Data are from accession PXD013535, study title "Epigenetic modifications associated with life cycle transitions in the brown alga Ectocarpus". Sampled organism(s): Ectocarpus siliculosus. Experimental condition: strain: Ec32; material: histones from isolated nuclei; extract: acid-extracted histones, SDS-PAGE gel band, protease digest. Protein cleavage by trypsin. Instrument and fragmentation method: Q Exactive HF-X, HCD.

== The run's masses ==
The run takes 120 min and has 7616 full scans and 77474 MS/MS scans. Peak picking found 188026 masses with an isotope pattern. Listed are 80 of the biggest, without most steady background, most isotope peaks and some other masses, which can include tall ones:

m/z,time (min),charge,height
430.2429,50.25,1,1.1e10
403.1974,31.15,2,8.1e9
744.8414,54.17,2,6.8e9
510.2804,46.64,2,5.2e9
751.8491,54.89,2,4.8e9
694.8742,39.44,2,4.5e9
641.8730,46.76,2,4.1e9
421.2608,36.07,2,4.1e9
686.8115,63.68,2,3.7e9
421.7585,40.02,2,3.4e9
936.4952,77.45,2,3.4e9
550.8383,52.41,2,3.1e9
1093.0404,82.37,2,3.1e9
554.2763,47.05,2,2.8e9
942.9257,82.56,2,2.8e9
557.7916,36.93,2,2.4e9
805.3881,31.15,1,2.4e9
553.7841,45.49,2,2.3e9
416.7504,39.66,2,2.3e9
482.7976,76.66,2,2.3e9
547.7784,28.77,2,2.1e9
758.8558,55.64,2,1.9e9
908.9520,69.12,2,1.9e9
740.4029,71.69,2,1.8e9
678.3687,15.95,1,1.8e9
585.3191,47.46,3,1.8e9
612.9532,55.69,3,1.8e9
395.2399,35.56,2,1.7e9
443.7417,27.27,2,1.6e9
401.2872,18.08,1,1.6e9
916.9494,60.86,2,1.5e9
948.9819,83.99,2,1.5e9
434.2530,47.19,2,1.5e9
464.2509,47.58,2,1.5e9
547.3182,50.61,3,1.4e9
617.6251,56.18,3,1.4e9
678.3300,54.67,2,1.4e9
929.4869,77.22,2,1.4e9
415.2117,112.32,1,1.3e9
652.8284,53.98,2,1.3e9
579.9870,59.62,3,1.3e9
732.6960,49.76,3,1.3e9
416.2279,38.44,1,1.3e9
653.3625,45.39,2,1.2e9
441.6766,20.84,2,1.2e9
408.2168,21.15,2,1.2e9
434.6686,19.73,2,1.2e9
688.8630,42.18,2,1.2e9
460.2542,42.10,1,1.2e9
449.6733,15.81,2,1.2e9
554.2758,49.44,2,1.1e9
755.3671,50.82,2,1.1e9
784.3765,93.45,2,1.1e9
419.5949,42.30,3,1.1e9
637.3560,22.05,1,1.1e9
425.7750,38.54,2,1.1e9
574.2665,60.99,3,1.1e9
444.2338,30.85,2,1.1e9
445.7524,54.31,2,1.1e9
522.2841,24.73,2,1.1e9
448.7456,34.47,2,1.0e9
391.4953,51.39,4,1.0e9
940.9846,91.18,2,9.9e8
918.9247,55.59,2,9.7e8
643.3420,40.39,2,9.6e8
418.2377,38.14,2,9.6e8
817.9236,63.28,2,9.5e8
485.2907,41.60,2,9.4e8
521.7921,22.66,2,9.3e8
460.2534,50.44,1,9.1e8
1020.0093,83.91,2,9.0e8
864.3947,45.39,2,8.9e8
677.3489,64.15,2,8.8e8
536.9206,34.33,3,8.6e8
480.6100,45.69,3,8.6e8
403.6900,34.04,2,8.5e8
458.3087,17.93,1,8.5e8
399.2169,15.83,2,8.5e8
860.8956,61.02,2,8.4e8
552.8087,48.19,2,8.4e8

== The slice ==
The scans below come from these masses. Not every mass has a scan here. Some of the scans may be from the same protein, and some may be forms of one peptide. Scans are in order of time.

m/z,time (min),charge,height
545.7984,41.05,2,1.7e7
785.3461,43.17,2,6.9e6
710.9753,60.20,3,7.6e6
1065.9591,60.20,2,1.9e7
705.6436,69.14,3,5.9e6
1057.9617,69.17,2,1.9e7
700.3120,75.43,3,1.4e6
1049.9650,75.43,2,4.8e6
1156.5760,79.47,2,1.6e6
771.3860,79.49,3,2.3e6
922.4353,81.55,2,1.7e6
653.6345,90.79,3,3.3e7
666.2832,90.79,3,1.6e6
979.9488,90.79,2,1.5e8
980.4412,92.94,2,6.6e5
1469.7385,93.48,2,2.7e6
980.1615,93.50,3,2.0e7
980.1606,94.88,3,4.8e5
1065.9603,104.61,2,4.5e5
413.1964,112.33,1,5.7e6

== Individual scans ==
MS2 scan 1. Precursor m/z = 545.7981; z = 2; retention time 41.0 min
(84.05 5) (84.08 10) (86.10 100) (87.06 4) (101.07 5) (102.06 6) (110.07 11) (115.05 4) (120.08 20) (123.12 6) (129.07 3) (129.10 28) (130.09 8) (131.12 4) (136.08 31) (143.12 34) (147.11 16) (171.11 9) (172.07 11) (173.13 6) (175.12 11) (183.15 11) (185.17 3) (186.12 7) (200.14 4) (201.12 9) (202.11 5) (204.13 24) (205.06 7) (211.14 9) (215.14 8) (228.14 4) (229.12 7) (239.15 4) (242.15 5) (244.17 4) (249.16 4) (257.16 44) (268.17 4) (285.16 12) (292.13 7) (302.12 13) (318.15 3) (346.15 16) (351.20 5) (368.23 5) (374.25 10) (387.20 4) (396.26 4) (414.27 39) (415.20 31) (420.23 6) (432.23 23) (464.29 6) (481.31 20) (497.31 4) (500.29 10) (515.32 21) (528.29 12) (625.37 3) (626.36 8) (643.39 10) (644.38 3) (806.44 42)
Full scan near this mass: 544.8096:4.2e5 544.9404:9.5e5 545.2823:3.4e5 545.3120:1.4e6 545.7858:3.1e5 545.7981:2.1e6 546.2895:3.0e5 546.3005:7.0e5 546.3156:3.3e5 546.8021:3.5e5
What each peak is: Q-NH3 immonium at 84.05; K-NH3 immonium at 84.08; L/I immonium at 86.10; a2 at 87.06; Q immonium at 101.07; b2 at 115.05; y1-H2O at 129.10; y1-NH3 at 130.09; Y immonium at 136.08; int. GI-CO at 143.12; y1 at 147.11; int. GI at 171.11; b3 at 172.07; int. PI-CO at 183.15; y2-H2O at 186.12; y2 at 204.13; int. PI at 211.14; int. GGI at 228.14; y5-H2O(2+) at 249.16; a4 at 257.16; int. PIG at 268.17; b4 at 285.16; int. YQ at 292.13; y4-H2O at 396.26; y4 at 414.27; y5-H2O at 497.31; y5 at 515.32; y6-H2O at 625.37; y6-NH3 at 626.36; y7 at 806.44
Match: GGGIYQTPIGK
Chance of being right: 0.99
Alternatives: nothing close
From: Asn/thr-rich large protein family protein (Esi_0024_0055, D8LJ44)

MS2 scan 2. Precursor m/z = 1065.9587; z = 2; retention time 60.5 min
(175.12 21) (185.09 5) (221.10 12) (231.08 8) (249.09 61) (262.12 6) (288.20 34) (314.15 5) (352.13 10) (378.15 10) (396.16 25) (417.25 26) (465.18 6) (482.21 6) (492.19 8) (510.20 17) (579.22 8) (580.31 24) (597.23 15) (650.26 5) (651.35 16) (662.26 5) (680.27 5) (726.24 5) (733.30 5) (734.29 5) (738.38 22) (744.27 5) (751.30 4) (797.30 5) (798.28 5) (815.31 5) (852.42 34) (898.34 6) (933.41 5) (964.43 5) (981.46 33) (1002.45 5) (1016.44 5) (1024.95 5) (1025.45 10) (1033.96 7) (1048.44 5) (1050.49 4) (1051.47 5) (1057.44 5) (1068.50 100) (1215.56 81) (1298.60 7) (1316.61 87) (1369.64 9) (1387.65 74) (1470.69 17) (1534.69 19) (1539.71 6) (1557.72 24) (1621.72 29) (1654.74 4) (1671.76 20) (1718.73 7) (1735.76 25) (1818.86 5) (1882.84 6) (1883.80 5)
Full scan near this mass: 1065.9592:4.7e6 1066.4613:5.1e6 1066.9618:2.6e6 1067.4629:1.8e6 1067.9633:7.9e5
What each peak is: y1 at 175.12; b2-CH4SO at 185.09; a2 at 221.10; b2-H2O at 231.08; b2 at 249.09; int. FN at 262.12; y2 at 288.20; b3-H2O at 378.15; b3 at 396.16; y3 at 417.25; a4 at 482.21; b4-H2O at 492.19; b4 at 510.20; b5-H2O at 579.22; y4 at 580.31; b5 at 597.23; y5 at 651.35; b6-CH4SO at 680.27; y6 at 738.38; b6 at 744.27; b7-CH4SO at 751.30; b7-H2O at 797.30; b7-NH3 at 798.28; b7 at 815.31; y7 at 852.42; b8-H2O at 898.34; y16-NH3(2+) at 933.41; y8-NH3 at 964.43; y8 at 981.46; prec-CH4SO(2+) at 1033.96; y9-H2O at 1050.49; y9-NH3 at 1051.47; prec-NH3(2+) at 1057.44; y9 at 1068.50; y10 at 1215.56; y11-H2O at 1298.60; y11 at 1316.61; y12-H2O at 1369.64; y12 at 1387.65; y13-CH4SO at 1470.69; y13 at 1534.69; y14-CH4SO at 1557.72; y14 at 1621.72; y15-CH4SO at 1671.76; y15-NH3 at 1718.73; y15 at 1735.76; y16 at 1882.84
Match: M[+15.9949]TFNSM[+15.9949]ATFSENSAYELR
Chance of being right: 0.99
Alternatives: nothing close
From: Asn/thr-rich large protein family protein (Esi_0024_0055, D8LJ44)

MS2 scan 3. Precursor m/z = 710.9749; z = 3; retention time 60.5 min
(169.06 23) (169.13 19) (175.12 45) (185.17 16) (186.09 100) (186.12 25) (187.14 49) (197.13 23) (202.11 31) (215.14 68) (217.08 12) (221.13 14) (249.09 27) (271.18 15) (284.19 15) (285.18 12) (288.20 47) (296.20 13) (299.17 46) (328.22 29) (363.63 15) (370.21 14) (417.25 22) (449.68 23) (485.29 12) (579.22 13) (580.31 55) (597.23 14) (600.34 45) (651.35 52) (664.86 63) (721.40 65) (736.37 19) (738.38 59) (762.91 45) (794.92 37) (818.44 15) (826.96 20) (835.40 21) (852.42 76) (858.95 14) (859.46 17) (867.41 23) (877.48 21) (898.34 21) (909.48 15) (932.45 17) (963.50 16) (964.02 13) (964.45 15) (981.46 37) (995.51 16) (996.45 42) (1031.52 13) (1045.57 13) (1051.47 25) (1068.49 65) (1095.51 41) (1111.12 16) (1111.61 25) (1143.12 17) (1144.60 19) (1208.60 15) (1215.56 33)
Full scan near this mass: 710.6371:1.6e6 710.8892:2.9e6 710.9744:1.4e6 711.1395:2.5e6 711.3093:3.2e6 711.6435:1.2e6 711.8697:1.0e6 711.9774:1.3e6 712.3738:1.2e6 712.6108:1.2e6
Same neutral mass as scan 2, in a different charge state and at about the same time. Shared peaks include that scan's y3, y4, y5, y6, y7, y8, y9 and y10.
What each peak is: y1 at 175.12; b2 at 249.09; y2-NH3 at 271.18; y2 at 288.20; y3 at 417.25; b5-H2O at 579.22; y4 at 580.31; y5 at 651.35; y6 at 738.38; y7-NH3 at 835.40; y7 at 852.42; b8-H2O at 898.34; y8 at 981.46; y9-NH3 at 1051.47; y9 at 1068.49; y10 at 1215.56
Match: M[+15.9949]TFNSM[+15.9949]ATFSENSAYELR
Chance of being right: 0.99
Alternatives: nothing close
From: Asn/thr-rich large protein family protein (Esi_0024_0055, D8LJ44)
Looks chimeric with: TLIVEMTQAAM[+15.9949]AK (2+), giving b2 at 215.14; b3 at 328.22; y7 at 736.37; y8 at 867.41; y9 at 996.45; y10 at 1095.51; y11 at 1208.60

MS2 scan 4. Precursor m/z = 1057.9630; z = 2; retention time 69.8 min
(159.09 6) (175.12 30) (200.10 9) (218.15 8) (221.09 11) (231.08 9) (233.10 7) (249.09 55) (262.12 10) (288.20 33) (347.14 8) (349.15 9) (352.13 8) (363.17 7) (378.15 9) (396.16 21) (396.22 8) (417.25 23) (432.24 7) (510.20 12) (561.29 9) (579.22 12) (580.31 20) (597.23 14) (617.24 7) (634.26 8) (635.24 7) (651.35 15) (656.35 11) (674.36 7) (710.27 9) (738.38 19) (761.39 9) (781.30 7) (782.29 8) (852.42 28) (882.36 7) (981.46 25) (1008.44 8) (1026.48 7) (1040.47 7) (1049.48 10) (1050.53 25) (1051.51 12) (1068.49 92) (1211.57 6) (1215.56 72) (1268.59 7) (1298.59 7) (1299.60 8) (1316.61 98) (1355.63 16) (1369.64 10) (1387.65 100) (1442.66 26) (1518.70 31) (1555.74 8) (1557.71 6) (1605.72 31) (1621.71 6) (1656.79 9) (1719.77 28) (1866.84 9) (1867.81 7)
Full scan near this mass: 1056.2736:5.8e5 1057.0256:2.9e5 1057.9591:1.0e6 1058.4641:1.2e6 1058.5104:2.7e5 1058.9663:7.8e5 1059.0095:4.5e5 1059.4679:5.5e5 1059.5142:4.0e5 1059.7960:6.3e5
Against scan 2, this peptide measures about 15.99 Da lighter. Shared peaks include that scan's y5, y6, y7, y8, y9, y10, y11 and y12. Shifted by that mass: scan 2's y13 to 1518.70, y14 to 1605.72, y15 to 1719.77, y16 to 1866.84.
What each peak is: y1 at 175.12; a2 at 221.09; b2-H2O at 231.08; b2 at 249.09; int. FN at 262.12; y2 at 288.20; int. FNS at 349.15; int. TFN at 363.17; b3-H2O at 378.15; b3 at 396.16; y3 at 417.25; b4 at 510.20; b5-H2O at 579.22; y4 at 580.31; b5 at 597.23; y5 at 651.35; b6-H2O at 710.27; y6 at 738.38; b7-H2O at 781.30; b7-NH3 at 782.29; y7 at 852.42; y8 at 981.46; y9 at 1068.49; y10 at 1215.56; y11 at 1316.61; y12-H2O at 1369.64; y12 at 1387.65; y13 at 1518.70; y14 at 1605.72; y15 at 1719.77; y16 at 1866.84
Match: M[+15.9949]TFNSMATFSENSAYELR
Chance of being right: 0.99
Alternatives: nothing close
From: Asn/thr-rich large protein family protein (Esi_0024_0055, D8LJ44)

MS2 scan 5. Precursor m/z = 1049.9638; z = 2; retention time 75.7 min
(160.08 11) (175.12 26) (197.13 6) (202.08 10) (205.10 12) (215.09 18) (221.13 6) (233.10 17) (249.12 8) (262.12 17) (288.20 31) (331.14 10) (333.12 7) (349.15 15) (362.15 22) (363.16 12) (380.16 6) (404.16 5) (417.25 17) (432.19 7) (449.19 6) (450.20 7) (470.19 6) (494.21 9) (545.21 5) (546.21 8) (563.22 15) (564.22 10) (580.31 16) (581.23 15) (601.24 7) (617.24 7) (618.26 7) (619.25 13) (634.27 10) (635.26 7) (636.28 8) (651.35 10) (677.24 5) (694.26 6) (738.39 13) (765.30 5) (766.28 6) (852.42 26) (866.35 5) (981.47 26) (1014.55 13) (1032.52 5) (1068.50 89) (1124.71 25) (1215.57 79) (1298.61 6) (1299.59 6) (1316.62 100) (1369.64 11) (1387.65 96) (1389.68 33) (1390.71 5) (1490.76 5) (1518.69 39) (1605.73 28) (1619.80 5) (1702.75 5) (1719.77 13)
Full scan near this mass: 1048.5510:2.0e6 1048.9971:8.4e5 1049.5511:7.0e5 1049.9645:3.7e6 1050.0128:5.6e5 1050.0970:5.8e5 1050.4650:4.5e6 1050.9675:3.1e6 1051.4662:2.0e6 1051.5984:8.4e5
Against scan 4, this peptide measures about 16.00 Da lighter. The peaks in common include that scan's y8, y9, y10, y11, y12, y13, y14 and y15. Moved by the same mass: scan 4's b2 to 233.10, b3 to 380.16, b4 to 494.21.
What each peak is: y1 at 175.12; int. NS at 202.08; a2 at 205.10; b2-H2O at 215.09; int. TF-CO at 221.13; b2 at 233.10; int. TF at 249.12; int. FN at 262.12; y2 at 288.20; int. FNS-H2O at 331.14; int. NSM at 333.12; int. FNS at 349.15; b3-H2O at 362.15; int. TFN at 363.16; b3 at 380.16; y3 at 417.25; int. TFNS at 450.20; b4 at 494.21; b5-H2O at 563.22; b5-NH3 at 564.22; y4 at 580.31; y5 at 651.35; y6 at 738.39; b7-H2O at 765.30; b7-NH3 at 766.28; y7 at 852.42; y8 at 981.47; y9 at 1068.50; y10 at 1215.57; y11-H2O at 1298.61; y11-NH3 at 1299.59; y11 at 1316.62; y12-H2O at 1369.64; y12 at 1387.65; y13 at 1518.69; y14 at 1605.73; y15-NH3 at 1702.75; y15 at 1719.77
Match: MTFNSMATFSENSAYELR
Chance of being right: 0.99
Alternatives: nothing close
From: Asn/thr-rich large protein family protein (Esi_0024_0055, D8LJ44)

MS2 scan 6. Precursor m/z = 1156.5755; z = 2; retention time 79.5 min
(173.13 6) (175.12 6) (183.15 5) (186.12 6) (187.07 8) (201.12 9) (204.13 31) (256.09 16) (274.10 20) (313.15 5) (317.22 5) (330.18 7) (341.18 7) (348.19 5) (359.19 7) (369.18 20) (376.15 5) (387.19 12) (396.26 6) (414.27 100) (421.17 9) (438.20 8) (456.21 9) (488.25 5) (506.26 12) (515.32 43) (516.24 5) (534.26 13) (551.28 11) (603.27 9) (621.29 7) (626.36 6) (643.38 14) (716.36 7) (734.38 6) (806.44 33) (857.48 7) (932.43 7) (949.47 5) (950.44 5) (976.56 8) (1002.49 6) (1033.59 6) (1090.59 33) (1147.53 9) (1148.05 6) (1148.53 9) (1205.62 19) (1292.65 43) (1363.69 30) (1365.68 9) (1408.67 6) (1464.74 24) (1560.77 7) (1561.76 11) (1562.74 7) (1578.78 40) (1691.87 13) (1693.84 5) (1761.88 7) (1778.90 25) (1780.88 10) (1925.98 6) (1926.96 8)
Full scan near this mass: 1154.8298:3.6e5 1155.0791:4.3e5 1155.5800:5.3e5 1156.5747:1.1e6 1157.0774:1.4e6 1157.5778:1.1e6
Against scan 1, the neutral mass is about 1221.55 Da heavier. Recurring here: that scan's y2, y4, y5 and y7.
What each peak is: int. SL-CO at 173.13; y2-H2O at 186.12; b2 at 187.07; int. SL at 201.12; y2 at 204.13; b3-H2O at 256.09; b3 at 274.10; y3 at 317.22; int. SLF-H2O at 330.18; int. SLF at 348.19; a4 at 359.19; b4-H2O at 369.18; b4 at 387.19; y4-H2O at 396.26; y4 at 414.27; a5 at 506.26; y5 at 515.32; b5-H2O at 516.24; b5 at 534.26; b6-H2O at 603.27; b6 at 621.29; y6-NH3 at 626.36; y6 at 643.38; b7-H2O at 716.36; b7 at 734.38; y7 at 806.44; b9-NH3 at 932.43; b9 at 949.47; b10-H2O at 1002.49; y11 at 1090.59; y12 at 1205.62; y13 at 1292.65; y14 at 1363.69; y15 at 1464.74; y16-H2O at 1560.77; y16-NH3 at 1561.76; y16 at 1578.78; y17 at 1691.87; y18-NH3 at 1761.88; y18 at 1778.90; y19 at 1925.98
Match: GESLFSLNTASDGGGIYQTPIGK
Chance of being right: 0.99
Alternatives: nothing close
From: Asn/thr-rich large protein family protein (Esi_0024_0055, D8LJ44)

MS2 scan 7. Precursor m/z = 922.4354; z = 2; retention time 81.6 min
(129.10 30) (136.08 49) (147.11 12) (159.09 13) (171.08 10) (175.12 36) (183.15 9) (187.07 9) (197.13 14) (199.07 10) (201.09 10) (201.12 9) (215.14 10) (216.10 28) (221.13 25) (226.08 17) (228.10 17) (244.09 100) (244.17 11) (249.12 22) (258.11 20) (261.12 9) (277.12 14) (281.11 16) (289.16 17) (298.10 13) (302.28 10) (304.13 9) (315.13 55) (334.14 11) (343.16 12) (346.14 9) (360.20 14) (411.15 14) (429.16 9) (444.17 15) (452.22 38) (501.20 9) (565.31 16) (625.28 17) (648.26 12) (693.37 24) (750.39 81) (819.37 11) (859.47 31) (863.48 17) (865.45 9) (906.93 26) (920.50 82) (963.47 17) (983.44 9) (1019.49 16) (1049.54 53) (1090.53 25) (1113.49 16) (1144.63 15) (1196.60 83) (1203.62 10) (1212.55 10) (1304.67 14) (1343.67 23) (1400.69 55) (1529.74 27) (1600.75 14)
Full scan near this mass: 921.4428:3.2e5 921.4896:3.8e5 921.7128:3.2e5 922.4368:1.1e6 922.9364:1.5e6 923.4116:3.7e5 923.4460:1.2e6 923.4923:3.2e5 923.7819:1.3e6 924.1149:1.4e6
What each peak is: Y immonium at 136.08; y1 at 175.12; int. EG at 187.07; int. EA at 201.09; a2 at 216.10; b2-H2O at 226.08; b2 at 244.09; int. FE-CO at 249.12; int. AEG at 258.11; int. FE at 277.12; y2 at 289.16; b3-NH3 at 298.10; b3 at 315.13; int. EGF at 334.14; b4 at 444.17; y3 at 452.22; b5 at 501.20; y4 at 565.31; b6 at 648.26; y6 at 693.37; y7 at 750.39; y8 at 863.48; y9 at 920.50; y10 at 1049.54; y11 at 1196.60; y12 at 1343.67; y13 at 1400.69; y14 at 1529.74
Match: NEAEGFFEGLGGAIYNR
Chance of being right: 0.99
Alternatives: nothing close
From: Asn/thr-rich large protein family protein (Esi_0024_0055, D8LJ44)

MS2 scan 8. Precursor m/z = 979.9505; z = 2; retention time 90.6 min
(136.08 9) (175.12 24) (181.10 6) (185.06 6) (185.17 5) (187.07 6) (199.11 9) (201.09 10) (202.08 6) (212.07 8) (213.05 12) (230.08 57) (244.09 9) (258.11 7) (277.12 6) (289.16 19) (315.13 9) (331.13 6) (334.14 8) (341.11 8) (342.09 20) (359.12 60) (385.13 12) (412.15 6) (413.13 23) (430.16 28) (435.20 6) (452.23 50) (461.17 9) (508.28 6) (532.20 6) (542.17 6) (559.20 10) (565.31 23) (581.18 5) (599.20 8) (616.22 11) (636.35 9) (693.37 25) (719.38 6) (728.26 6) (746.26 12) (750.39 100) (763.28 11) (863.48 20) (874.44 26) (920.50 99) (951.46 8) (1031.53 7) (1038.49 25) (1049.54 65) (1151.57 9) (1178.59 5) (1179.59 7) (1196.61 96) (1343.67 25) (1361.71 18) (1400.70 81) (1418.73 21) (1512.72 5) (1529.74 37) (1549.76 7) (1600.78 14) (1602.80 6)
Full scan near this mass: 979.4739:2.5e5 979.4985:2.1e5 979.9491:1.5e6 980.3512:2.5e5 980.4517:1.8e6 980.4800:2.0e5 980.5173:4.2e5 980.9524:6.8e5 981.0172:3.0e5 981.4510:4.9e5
Against scan 7, the neutral mass is about 115.03 Da heavier. Recurring here: that scan's y7, y8, y9, y10, y11, y12, y13 and y14. Moved by the same mass: scan 7's b2 to 359.12 (b3 here), b3 to 430.16 (b4 here), b4 to 559.20 (b5 here), b5 to 616.22 (b6 here), b6 to 763.28 (b7 here).
What each peak is: Y immonium at 136.08; y1 at 175.12; int. EG at 187.07; int. EA at 201.09; a2 at 202.08; b2-H2O at 212.07; b2-NH3 at 213.05; b2 at 230.08; int. NE at 244.09; int. AEG at 258.11; int. FE at 277.12; y2 at 289.16; int. NEA at 315.13; a3 at 331.13; int. EGF at 334.14; b3-H2O at 341.11; b3-NH3 at 342.09; b3 at 359.12; b4-H2O at 412.15; b4-NH3 at 413.13; b4 at 430.16; y3-NH3 at 435.20; y3 at 452.23; b5-NH3 at 542.17; b5 at 559.20; y4 at 565.31; b6-NH3 at 599.20; b6 at 616.22; y5 at 636.35; y6 at 693.37; b7-NH3 at 746.26; y7 at 750.39; b7 at 763.28; y8 at 863.48; y9 at 920.50; y10-H2O at 1031.53; y10 at 1049.54; y11-H2O at 1178.59; y11-NH3 at 1179.59; y11 at 1196.61; y12 at 1343.67; y13 at 1400.70; y14-NH3 at 1512.72; y14 at 1529.74; y15 at 1600.78
Match: DNEAEGFFEGLGGAIYNR
Chance of being right: 0.99
Alternatives: nothing close
From: Asn/thr-rich large protein family protein (Esi_0024_0055, D8LJ44)

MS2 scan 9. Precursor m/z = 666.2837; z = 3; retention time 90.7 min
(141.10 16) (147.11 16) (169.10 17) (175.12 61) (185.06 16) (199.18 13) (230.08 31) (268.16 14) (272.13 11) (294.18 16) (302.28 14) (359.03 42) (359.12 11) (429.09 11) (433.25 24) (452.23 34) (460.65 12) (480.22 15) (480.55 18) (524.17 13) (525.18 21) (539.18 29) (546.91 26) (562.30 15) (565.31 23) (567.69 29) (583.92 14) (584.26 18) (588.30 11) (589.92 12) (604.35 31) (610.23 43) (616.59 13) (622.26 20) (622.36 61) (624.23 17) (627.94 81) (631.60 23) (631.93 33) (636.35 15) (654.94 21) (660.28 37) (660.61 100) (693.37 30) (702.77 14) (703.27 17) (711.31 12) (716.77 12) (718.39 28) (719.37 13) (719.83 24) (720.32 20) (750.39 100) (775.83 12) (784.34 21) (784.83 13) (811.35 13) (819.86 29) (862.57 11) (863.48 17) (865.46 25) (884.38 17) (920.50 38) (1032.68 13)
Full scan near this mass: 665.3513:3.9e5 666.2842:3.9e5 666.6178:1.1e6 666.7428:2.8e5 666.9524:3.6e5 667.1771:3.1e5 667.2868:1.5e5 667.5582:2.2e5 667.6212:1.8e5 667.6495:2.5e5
Compared with scan 8, this peptide measures about 37.94 Da heavier. The peaks in common include that scan's y1, y3, y4, y5, y6, y7, y8 and y9.
What each peak is: y1 at 175.12; b2 at 230.08; y2-NH3 at 272.13; b3 at 359.12; y3 at 452.23; y15(3+) at 546.91; y4 at 565.31; y16(3+) at 589.92; y17(3+) at 627.94; y5 at 636.35; prec-H2O(3+) at 660.28; prec-NH3(3+) at 660.61; y6 at 693.37; y13-NH3(2+) at 711.31; y13(2+) at 719.83; y7 at 750.39; y14-NH3(2+) at 775.83; y14(2+) at 784.34; y15-NH3(2+) at 811.35; y15(2+) at 819.86; y8 at 863.48; y16(2+) at 884.38; y9 at 920.50
Match: DNEAEGFFEGLGGAIYNR, carrying a calcium ion in place of two protons (+37.947 Da) at an undetermined site
Chance of being right: 0.90
Alternatives: nothing close
From: Asn/thr-rich large protein family protein (Esi_0024_0055, D8LJ44)

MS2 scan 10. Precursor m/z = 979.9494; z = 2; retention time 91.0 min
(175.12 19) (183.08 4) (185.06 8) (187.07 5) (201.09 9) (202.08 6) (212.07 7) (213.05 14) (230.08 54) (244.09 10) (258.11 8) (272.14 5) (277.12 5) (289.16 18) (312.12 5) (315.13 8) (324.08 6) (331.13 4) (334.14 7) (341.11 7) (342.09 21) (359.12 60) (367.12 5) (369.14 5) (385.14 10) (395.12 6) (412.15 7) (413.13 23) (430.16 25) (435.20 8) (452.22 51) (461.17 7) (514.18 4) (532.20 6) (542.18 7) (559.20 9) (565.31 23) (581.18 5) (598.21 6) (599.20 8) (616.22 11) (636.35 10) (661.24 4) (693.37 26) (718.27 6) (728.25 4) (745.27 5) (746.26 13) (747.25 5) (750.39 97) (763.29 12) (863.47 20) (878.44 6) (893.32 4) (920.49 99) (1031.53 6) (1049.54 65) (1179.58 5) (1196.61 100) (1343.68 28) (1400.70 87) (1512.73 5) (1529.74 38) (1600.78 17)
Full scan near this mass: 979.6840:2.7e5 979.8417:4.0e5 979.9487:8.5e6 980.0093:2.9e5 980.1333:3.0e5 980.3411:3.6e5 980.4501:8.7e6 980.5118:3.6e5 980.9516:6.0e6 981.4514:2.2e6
Same precursor as scan 8 and at about the same time. Shared peaks include scan 8's y8, y9, y10, y11, y12, y13, y14 and y15.
What each peak is: y1 at 175.12; int. EA-H2O at 183.08; int. EG at 187.07; int. EA at 201.09; a2 at 202.08; b2-H2O at 212.07; b2-NH3 at 213.05; b2 at 230.08; int. NE at 244.09; int. AEG at 258.11; y2-NH3 at 272.14; int. FE at 277.12; y2 at 289.16; int. NEA at 315.13; a3 at 331.13; int. EGF at 334.14; b3-H2O at 341.11; b3-NH3 at 342.09; b3 at 359.12; b4-H2O at 412.15; b4-NH3 at 413.13; b4 at 430.16; y3-NH3 at 435.20; y3 at 452.22; b5-NH3 at 542.18; b5 at 559.20; y4 at 565.31; b6-H2O at 598.21; b6-NH3 at 599.20; b6 at 616.22; y5 at 636.35; y6 at 693.37; b7-NH3 at 746.26; y7 at 750.39; b7 at 763.29; y8 at 863.47; y9 at 920.49; y10-H2O at 1031.53; y10 at 1049.54; y11-NH3 at 1179.58; y11 at 1196.61; y12 at 1343.68; y13 at 1400.70; y14 at 1529.74; y15 at 1600.78
Match: DNEAEGFFEGLGGAIYNR
Chance of being right: 0.99
Alternatives: nothing close
From: Asn/thr-rich large protein family protein (Esi_0024_0055, D8LJ44)

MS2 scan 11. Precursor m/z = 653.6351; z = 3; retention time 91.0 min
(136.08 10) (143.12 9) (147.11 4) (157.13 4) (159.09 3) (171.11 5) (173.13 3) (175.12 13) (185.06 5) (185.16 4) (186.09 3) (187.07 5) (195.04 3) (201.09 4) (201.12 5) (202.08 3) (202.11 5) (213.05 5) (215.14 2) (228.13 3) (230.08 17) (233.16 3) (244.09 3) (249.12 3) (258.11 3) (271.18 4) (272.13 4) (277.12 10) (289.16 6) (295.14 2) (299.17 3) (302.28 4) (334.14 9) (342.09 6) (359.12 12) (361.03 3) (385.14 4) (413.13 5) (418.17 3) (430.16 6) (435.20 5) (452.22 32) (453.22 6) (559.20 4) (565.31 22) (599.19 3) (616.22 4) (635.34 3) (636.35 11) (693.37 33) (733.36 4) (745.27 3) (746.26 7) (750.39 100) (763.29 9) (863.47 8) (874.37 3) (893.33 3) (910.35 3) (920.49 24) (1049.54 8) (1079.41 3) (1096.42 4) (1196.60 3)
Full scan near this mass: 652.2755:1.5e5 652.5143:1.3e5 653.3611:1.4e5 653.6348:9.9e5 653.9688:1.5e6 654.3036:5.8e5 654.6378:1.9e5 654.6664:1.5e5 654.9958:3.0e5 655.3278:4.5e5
Same neutral mass as scan 10, at another charge and at about the same time. Recurring here: scan 10's y4, y5, y6, y7, y8, y9, y10 and y11.
What each peak is: Y immonium at 136.08; int. GL-CO at 143.12; int. GL at 171.11; y1 at 175.12; int. GGA at 186.09; int. EG at 187.07; int. EA at 201.09; a2 at 202.08; b2-NH3 at 213.05; int. GLG at 228.13; b2 at 230.08; int. NE at 244.09; int. FE-CO at 249.12; int. AEG at 258.11; y2-NH3 at 272.13; int. FE at 277.12; y2 at 289.16; int. FF at 295.14; int. LGGA at 299.17; int. EGF at 334.14; b3-NH3 at 342.09; b3 at 359.12; b4-NH3 at 413.13; b4 at 430.16; y3-NH3 at 435.20; y3 at 452.22; b5 at 559.20; y4 at 565.31; b6-NH3 at 599.19; b6 at 616.22; y5 at 636.35; y6 at 693.37; y7-NH3 at 733.36; b7-H2O at 745.27; b7-NH3 at 746.26; y7 at 750.39; b7 at 763.29; y8 at 863.47; b8-NH3 at 893.33; b8 at 910.35; y9 at 920.49; y10 at 1049.54; b10 at 1096.42; y11 at 1196.60
Match: DNEAEGFFEGLGGAIYNR
Chance of being right: 0.99
Alternatives: nothing close
From: Asn/thr-rich large protein family protein (Esi_0024_0055, D8LJ44)

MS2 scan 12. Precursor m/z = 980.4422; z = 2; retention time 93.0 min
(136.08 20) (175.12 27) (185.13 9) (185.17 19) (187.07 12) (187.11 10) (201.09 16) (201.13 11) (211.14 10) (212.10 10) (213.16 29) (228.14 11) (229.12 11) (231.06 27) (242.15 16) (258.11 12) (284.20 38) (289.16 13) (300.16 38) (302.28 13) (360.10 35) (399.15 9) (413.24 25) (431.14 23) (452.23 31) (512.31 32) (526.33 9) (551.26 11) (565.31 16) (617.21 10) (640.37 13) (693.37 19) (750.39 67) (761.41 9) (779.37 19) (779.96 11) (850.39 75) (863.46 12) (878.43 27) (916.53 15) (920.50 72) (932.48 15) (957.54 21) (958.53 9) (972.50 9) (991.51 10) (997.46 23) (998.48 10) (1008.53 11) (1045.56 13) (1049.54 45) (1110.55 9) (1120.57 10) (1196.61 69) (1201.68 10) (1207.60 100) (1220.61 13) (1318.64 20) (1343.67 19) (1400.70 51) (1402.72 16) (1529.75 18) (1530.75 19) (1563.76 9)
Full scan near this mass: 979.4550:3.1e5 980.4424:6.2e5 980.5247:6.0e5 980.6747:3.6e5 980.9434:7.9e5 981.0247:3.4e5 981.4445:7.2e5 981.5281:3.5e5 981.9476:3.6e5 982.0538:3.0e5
Relative to scan 8, the neutral mass is about 0.98 Da heavier. Shared peaks include that scan's y6, y7, y9, y10, y11, y12, y13 and y14. Shifted by that mass: scan 8's b2 to 231.06, b3 to 360.10, b4 to 431.14, b6 to 617.21.
What each peak is: Y immonium at 136.08; y1 at 175.12; int. AI at 185.13; int. EG at 187.07; int. EA at 201.09; int. GLG at 228.14; b2 at 231.06; int. GAI at 242.15; int. AEG at 258.11; y2 at 289.16; int. EGL at 300.16; b3 at 360.10; b4 at 431.14; y3 at 452.23; y4 at 565.31; b6 at 617.21; y6 at 693.37; y7 at 750.39; y9 at 920.50; y10 at 1049.54; y11 at 1196.61; y12 at 1343.67; y13 at 1400.70; y14 at 1529.75; y14 iso1 at 1530.75
Match: DN[+0.9840]EAEGFFEGLGGAIYNR
Chance of being right: 0.98
Alternatives: nothing close
From: Asn/thr-rich large protein family protein (Esi_0024_0055, D8LJ44)

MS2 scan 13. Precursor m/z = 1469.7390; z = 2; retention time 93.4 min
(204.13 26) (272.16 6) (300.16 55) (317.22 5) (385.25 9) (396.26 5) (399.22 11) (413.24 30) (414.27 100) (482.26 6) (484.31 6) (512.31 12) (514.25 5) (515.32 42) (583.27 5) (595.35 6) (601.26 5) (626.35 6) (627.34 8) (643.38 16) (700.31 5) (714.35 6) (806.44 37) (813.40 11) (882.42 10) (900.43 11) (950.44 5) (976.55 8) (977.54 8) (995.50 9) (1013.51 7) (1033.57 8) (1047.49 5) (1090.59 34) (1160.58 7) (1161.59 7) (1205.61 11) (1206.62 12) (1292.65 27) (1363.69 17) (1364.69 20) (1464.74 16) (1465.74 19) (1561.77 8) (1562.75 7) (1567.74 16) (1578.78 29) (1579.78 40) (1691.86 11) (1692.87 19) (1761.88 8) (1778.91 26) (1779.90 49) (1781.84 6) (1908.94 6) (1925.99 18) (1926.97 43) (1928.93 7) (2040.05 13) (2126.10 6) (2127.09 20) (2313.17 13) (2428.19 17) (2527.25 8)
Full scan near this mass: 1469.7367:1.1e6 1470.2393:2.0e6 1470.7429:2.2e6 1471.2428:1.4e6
Relative to scan 6, this peptide measures about 626.33 Da heavier. Shared peaks include that scan's y11, y12, y13, y14, y15, y16, y17 and y18. Shifted by that mass: scan 6's b2 to 813.40 (b8 here), b3 to 900.43 (b9 here), b4 to 1013.51 (b10 here), b5 to 1160.58 (b11 here).
What each peak is: y2 at 204.13; a3 at 272.16; b3 at 300.16; y3 at 317.22; a4 at 385.25; y4-H2O at 396.26; b4 at 413.24; y4 at 414.27; a5 at 484.31; b5 at 512.31; y5 at 515.32; y6-NH3 at 626.35; b6 at 627.34; y6 at 643.38; y7 at 806.44; b8 at 813.40; b9-H2O at 882.42; b9 at 900.43; y9 at 976.55; b10-H2O at 995.50; b10 at 1013.51; y10 at 1033.57; y11 at 1090.59; b11 at 1160.58; b11 iso1 at 1161.59; y12 at 1205.61; y12 iso1 at 1206.62; y13 at 1292.65; y14 at 1363.69; y14 iso1 at 1364.69; y15 at 1464.74; y15 iso1 at 1465.74; y16 at 1578.78; y16 iso1 at 1579.78; y17 at 1691.86; y17 iso1 at 1692.87; y18-NH3 at 1761.88; y18 at 1778.91; y18 iso1 at 1779.90; y19-NH3 at 1908.94; y21 at 2126.10
Match: GEIIVDGESLFSLNTASDGGGIYQTPIGK
Chance of being right: 0.99
Alternatives: nothing close
From: Asn/thr-rich large protein family protein (Esi_0024_0055, D8LJ44)

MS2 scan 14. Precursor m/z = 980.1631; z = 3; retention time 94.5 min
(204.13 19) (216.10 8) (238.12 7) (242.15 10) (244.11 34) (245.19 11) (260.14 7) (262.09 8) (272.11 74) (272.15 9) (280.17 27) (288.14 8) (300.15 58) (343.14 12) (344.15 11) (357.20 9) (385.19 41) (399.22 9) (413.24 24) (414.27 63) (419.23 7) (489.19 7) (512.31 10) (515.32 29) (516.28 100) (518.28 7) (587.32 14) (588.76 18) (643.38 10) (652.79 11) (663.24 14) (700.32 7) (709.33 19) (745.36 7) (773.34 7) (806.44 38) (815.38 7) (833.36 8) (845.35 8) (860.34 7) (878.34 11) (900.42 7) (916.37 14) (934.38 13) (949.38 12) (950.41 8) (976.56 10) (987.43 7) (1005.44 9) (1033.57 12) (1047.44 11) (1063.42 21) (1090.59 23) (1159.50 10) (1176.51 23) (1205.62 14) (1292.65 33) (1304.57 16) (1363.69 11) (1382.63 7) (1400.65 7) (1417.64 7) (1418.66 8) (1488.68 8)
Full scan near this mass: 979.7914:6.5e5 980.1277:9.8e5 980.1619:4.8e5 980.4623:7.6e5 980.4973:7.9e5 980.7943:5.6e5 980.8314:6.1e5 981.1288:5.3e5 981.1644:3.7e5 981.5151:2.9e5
Same neutral mass as scan 13, in a different charge state. Recurring here: that scan's y5, y6, y7, y10, y11, y12, y13 and y14.
What each peak is: y2 at 204.13; b3 at 300.15; b4 at 413.24; y4 at 414.27; b5 at 512.31; y5 at 515.32; y6 at 643.38; y7 at 806.44; b9 at 900.42; y10 at 1033.57; y11 at 1090.59; y12 at 1205.62; y13 at 1292.65; y14 at 1363.69
Match: GEIIVDGESLFSLNTASDGGGIYQTPIGK
Chance of being right: 0.99
Alternatives: nothing close
From: Asn/thr-rich large protein family protein (Esi_0024_0055, D8LJ44)

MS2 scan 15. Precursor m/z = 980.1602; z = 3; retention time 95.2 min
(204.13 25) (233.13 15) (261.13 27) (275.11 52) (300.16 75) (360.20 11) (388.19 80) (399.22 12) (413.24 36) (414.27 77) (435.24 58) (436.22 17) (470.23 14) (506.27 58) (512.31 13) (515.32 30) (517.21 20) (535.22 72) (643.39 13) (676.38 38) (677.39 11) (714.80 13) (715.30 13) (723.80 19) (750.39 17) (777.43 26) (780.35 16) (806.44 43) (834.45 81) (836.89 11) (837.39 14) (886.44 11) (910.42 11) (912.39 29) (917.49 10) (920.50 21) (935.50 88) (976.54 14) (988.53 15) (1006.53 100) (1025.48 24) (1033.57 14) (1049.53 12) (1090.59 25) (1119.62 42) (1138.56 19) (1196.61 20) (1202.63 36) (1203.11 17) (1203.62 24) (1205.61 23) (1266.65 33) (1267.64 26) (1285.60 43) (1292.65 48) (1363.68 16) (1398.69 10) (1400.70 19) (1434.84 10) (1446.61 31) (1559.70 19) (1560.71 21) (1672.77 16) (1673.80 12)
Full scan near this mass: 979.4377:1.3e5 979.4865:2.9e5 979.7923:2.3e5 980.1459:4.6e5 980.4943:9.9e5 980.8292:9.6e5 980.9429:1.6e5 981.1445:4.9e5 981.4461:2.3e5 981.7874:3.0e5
Same neutral mass as scan 13, at another charge, but 2 min later. Shared peaks include scan 13's y5, y7, y9, y10, y11, y12, y13 and y14.
What each peak is: y2 at 204.13; b3 at 300.16; b4 at 413.24; y4 at 414.27; b5 at 512.31; y5 at 515.32; y7 at 806.44; y9 at 976.54; y10 at 1033.57; y11 at 1090.59; y12 at 1205.61; y13 at 1292.65; y14 at 1363.68
Match: GEIIVDGESLFSLNTASDGGGIYQTPIGK
Chance of being right: 0.90
Alternatives: nothing close
From: Asn/thr-rich large protein family protein (Esi_0024_0055, D8LJ44)

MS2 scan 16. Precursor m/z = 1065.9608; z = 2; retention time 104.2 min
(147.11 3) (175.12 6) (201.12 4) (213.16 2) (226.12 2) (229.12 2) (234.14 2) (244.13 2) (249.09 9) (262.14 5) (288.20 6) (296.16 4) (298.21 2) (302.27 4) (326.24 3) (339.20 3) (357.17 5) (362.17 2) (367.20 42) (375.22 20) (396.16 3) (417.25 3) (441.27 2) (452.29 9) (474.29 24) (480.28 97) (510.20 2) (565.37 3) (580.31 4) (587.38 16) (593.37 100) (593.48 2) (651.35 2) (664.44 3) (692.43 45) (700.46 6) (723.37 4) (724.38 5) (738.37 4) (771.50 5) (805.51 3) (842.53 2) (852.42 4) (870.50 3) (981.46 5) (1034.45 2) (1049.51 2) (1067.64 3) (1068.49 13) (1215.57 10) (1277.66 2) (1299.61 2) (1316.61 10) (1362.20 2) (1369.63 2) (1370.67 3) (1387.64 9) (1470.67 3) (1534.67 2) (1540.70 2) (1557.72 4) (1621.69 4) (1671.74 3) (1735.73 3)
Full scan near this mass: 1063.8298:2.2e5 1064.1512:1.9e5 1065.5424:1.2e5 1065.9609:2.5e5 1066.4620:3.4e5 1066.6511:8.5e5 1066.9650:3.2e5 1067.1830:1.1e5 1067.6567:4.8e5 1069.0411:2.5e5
The same neutral mass as scan 3, in a different charge state, but 44 min later. The peaks in common include that scan's y3, y4, y5, y6, y7, y8, y9 and y10.
What each peak is: y1 at 175.12; b2 at 249.09; y2 at 288.20; b3 at 396.16; y3 at 417.25; b4 at 510.20; y4 at 580.31; y5 at 651.35; y6 at 738.37; y7 at 852.42; y8 at 981.46; y9 at 1068.49; y10 at 1215.57; y11 at 1316.61; y12-H2O at 1369.63; y12 at 1387.64; y13 at 1534.67; y14-CH4SO at 1557.72; y15 at 1735.73
Match: M[+15.9949]TFNSM[+15.9949]ATFSENSAYELR
Chance of being right: 0.99
Alternatives: nothing close
From: Asn/thr-rich large protein family protein (Esi_0024_0055, D8LJ44)

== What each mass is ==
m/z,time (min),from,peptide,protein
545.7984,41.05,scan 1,GGGIYQTPIGK,Asn/thr-rich large protein family protein (D8LJ44)
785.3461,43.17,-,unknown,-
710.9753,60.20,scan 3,M[+15.9949]TFNSM[+15.9949]ATFSENSAYELR,Asn/thr-rich large protein family protein (D8LJ44)
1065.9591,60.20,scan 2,M[+15.9949]TFNSM[+15.9949]ATFSENSAYELR,Asn/thr-rich large protein family protein (D8LJ44)
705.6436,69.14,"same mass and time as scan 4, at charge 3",M[+15.9949]TFNSMATFSENSAYELR,Asn/thr-rich large protein family protein (D8LJ44)
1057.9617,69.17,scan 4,M[+15.9949]TFNSMATFSENSAYELR,Asn/thr-rich large protein family protein (D8LJ44)
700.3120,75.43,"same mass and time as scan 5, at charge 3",MTFNSMATFSENSAYELR,Asn/thr-rich large protein family protein (D8LJ44)
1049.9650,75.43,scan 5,MTFNSMATFSENSAYELR,Asn/thr-rich large protein family protein (D8LJ44)
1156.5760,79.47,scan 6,GESLFSLNTASDGGGIYQTPIGK,Asn/thr-rich large protein family protein (D8LJ44)
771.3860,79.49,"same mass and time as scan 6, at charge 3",GESLFSLNTASDGGGIYQTPIGK,Asn/thr-rich large protein family protein (D8LJ44)
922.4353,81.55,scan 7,NEAEGFFEGLGGAIYNR,Asn/thr-rich large protein family protein (D8LJ44)
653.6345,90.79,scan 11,DNEAEGFFEGLGGAIYNR,Asn/thr-rich large protein family protein (D8LJ44)
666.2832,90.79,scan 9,"DNEAEGFFEGLGGAIYNR and a calcium ion in place of two protons (+37.947 Da), position not fixed by the fragments",Asn/thr-rich large protein family protein (D8LJ44)
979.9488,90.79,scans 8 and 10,DNEAEGFFEGLGGAIYNR,Asn/thr-rich large protein family protein (D8LJ44)
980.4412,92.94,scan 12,DN[+0.9840]EAEGFFEGLGGAIYNR,Asn/thr-rich large protein family protein (D8LJ44)
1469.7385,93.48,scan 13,GEIIVDGESLFSLNTASDGGGIYQTPIGK,Asn/thr-rich large protein family protein (D8LJ44)
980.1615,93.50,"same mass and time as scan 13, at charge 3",GEIIVDGESLFSLNTASDGGGIYQTPIGK,Asn/thr-rich large protein family protein (D8LJ44)
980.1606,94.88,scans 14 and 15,GEIIVDGESLFSLNTASDGGGIYQTPIGK,Asn/thr-rich large protein family protein (D8LJ44)
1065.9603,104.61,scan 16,M[+15.9949]TFNSM[+15.9949]ATFSENSAYELR,Asn/thr-rich large protein family protein (D8LJ44)
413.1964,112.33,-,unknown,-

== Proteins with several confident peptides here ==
- Scans 1, 2, 3, 4, 5, 6, 7, 8, 9, 10, 11, 12, 13, 14, 15 and 16: 6 peptides of Asn/thr-rich large protein family protein (Esi_0024_0055, D8LJ44). These scans cover residues 208-272 of its 381 residues.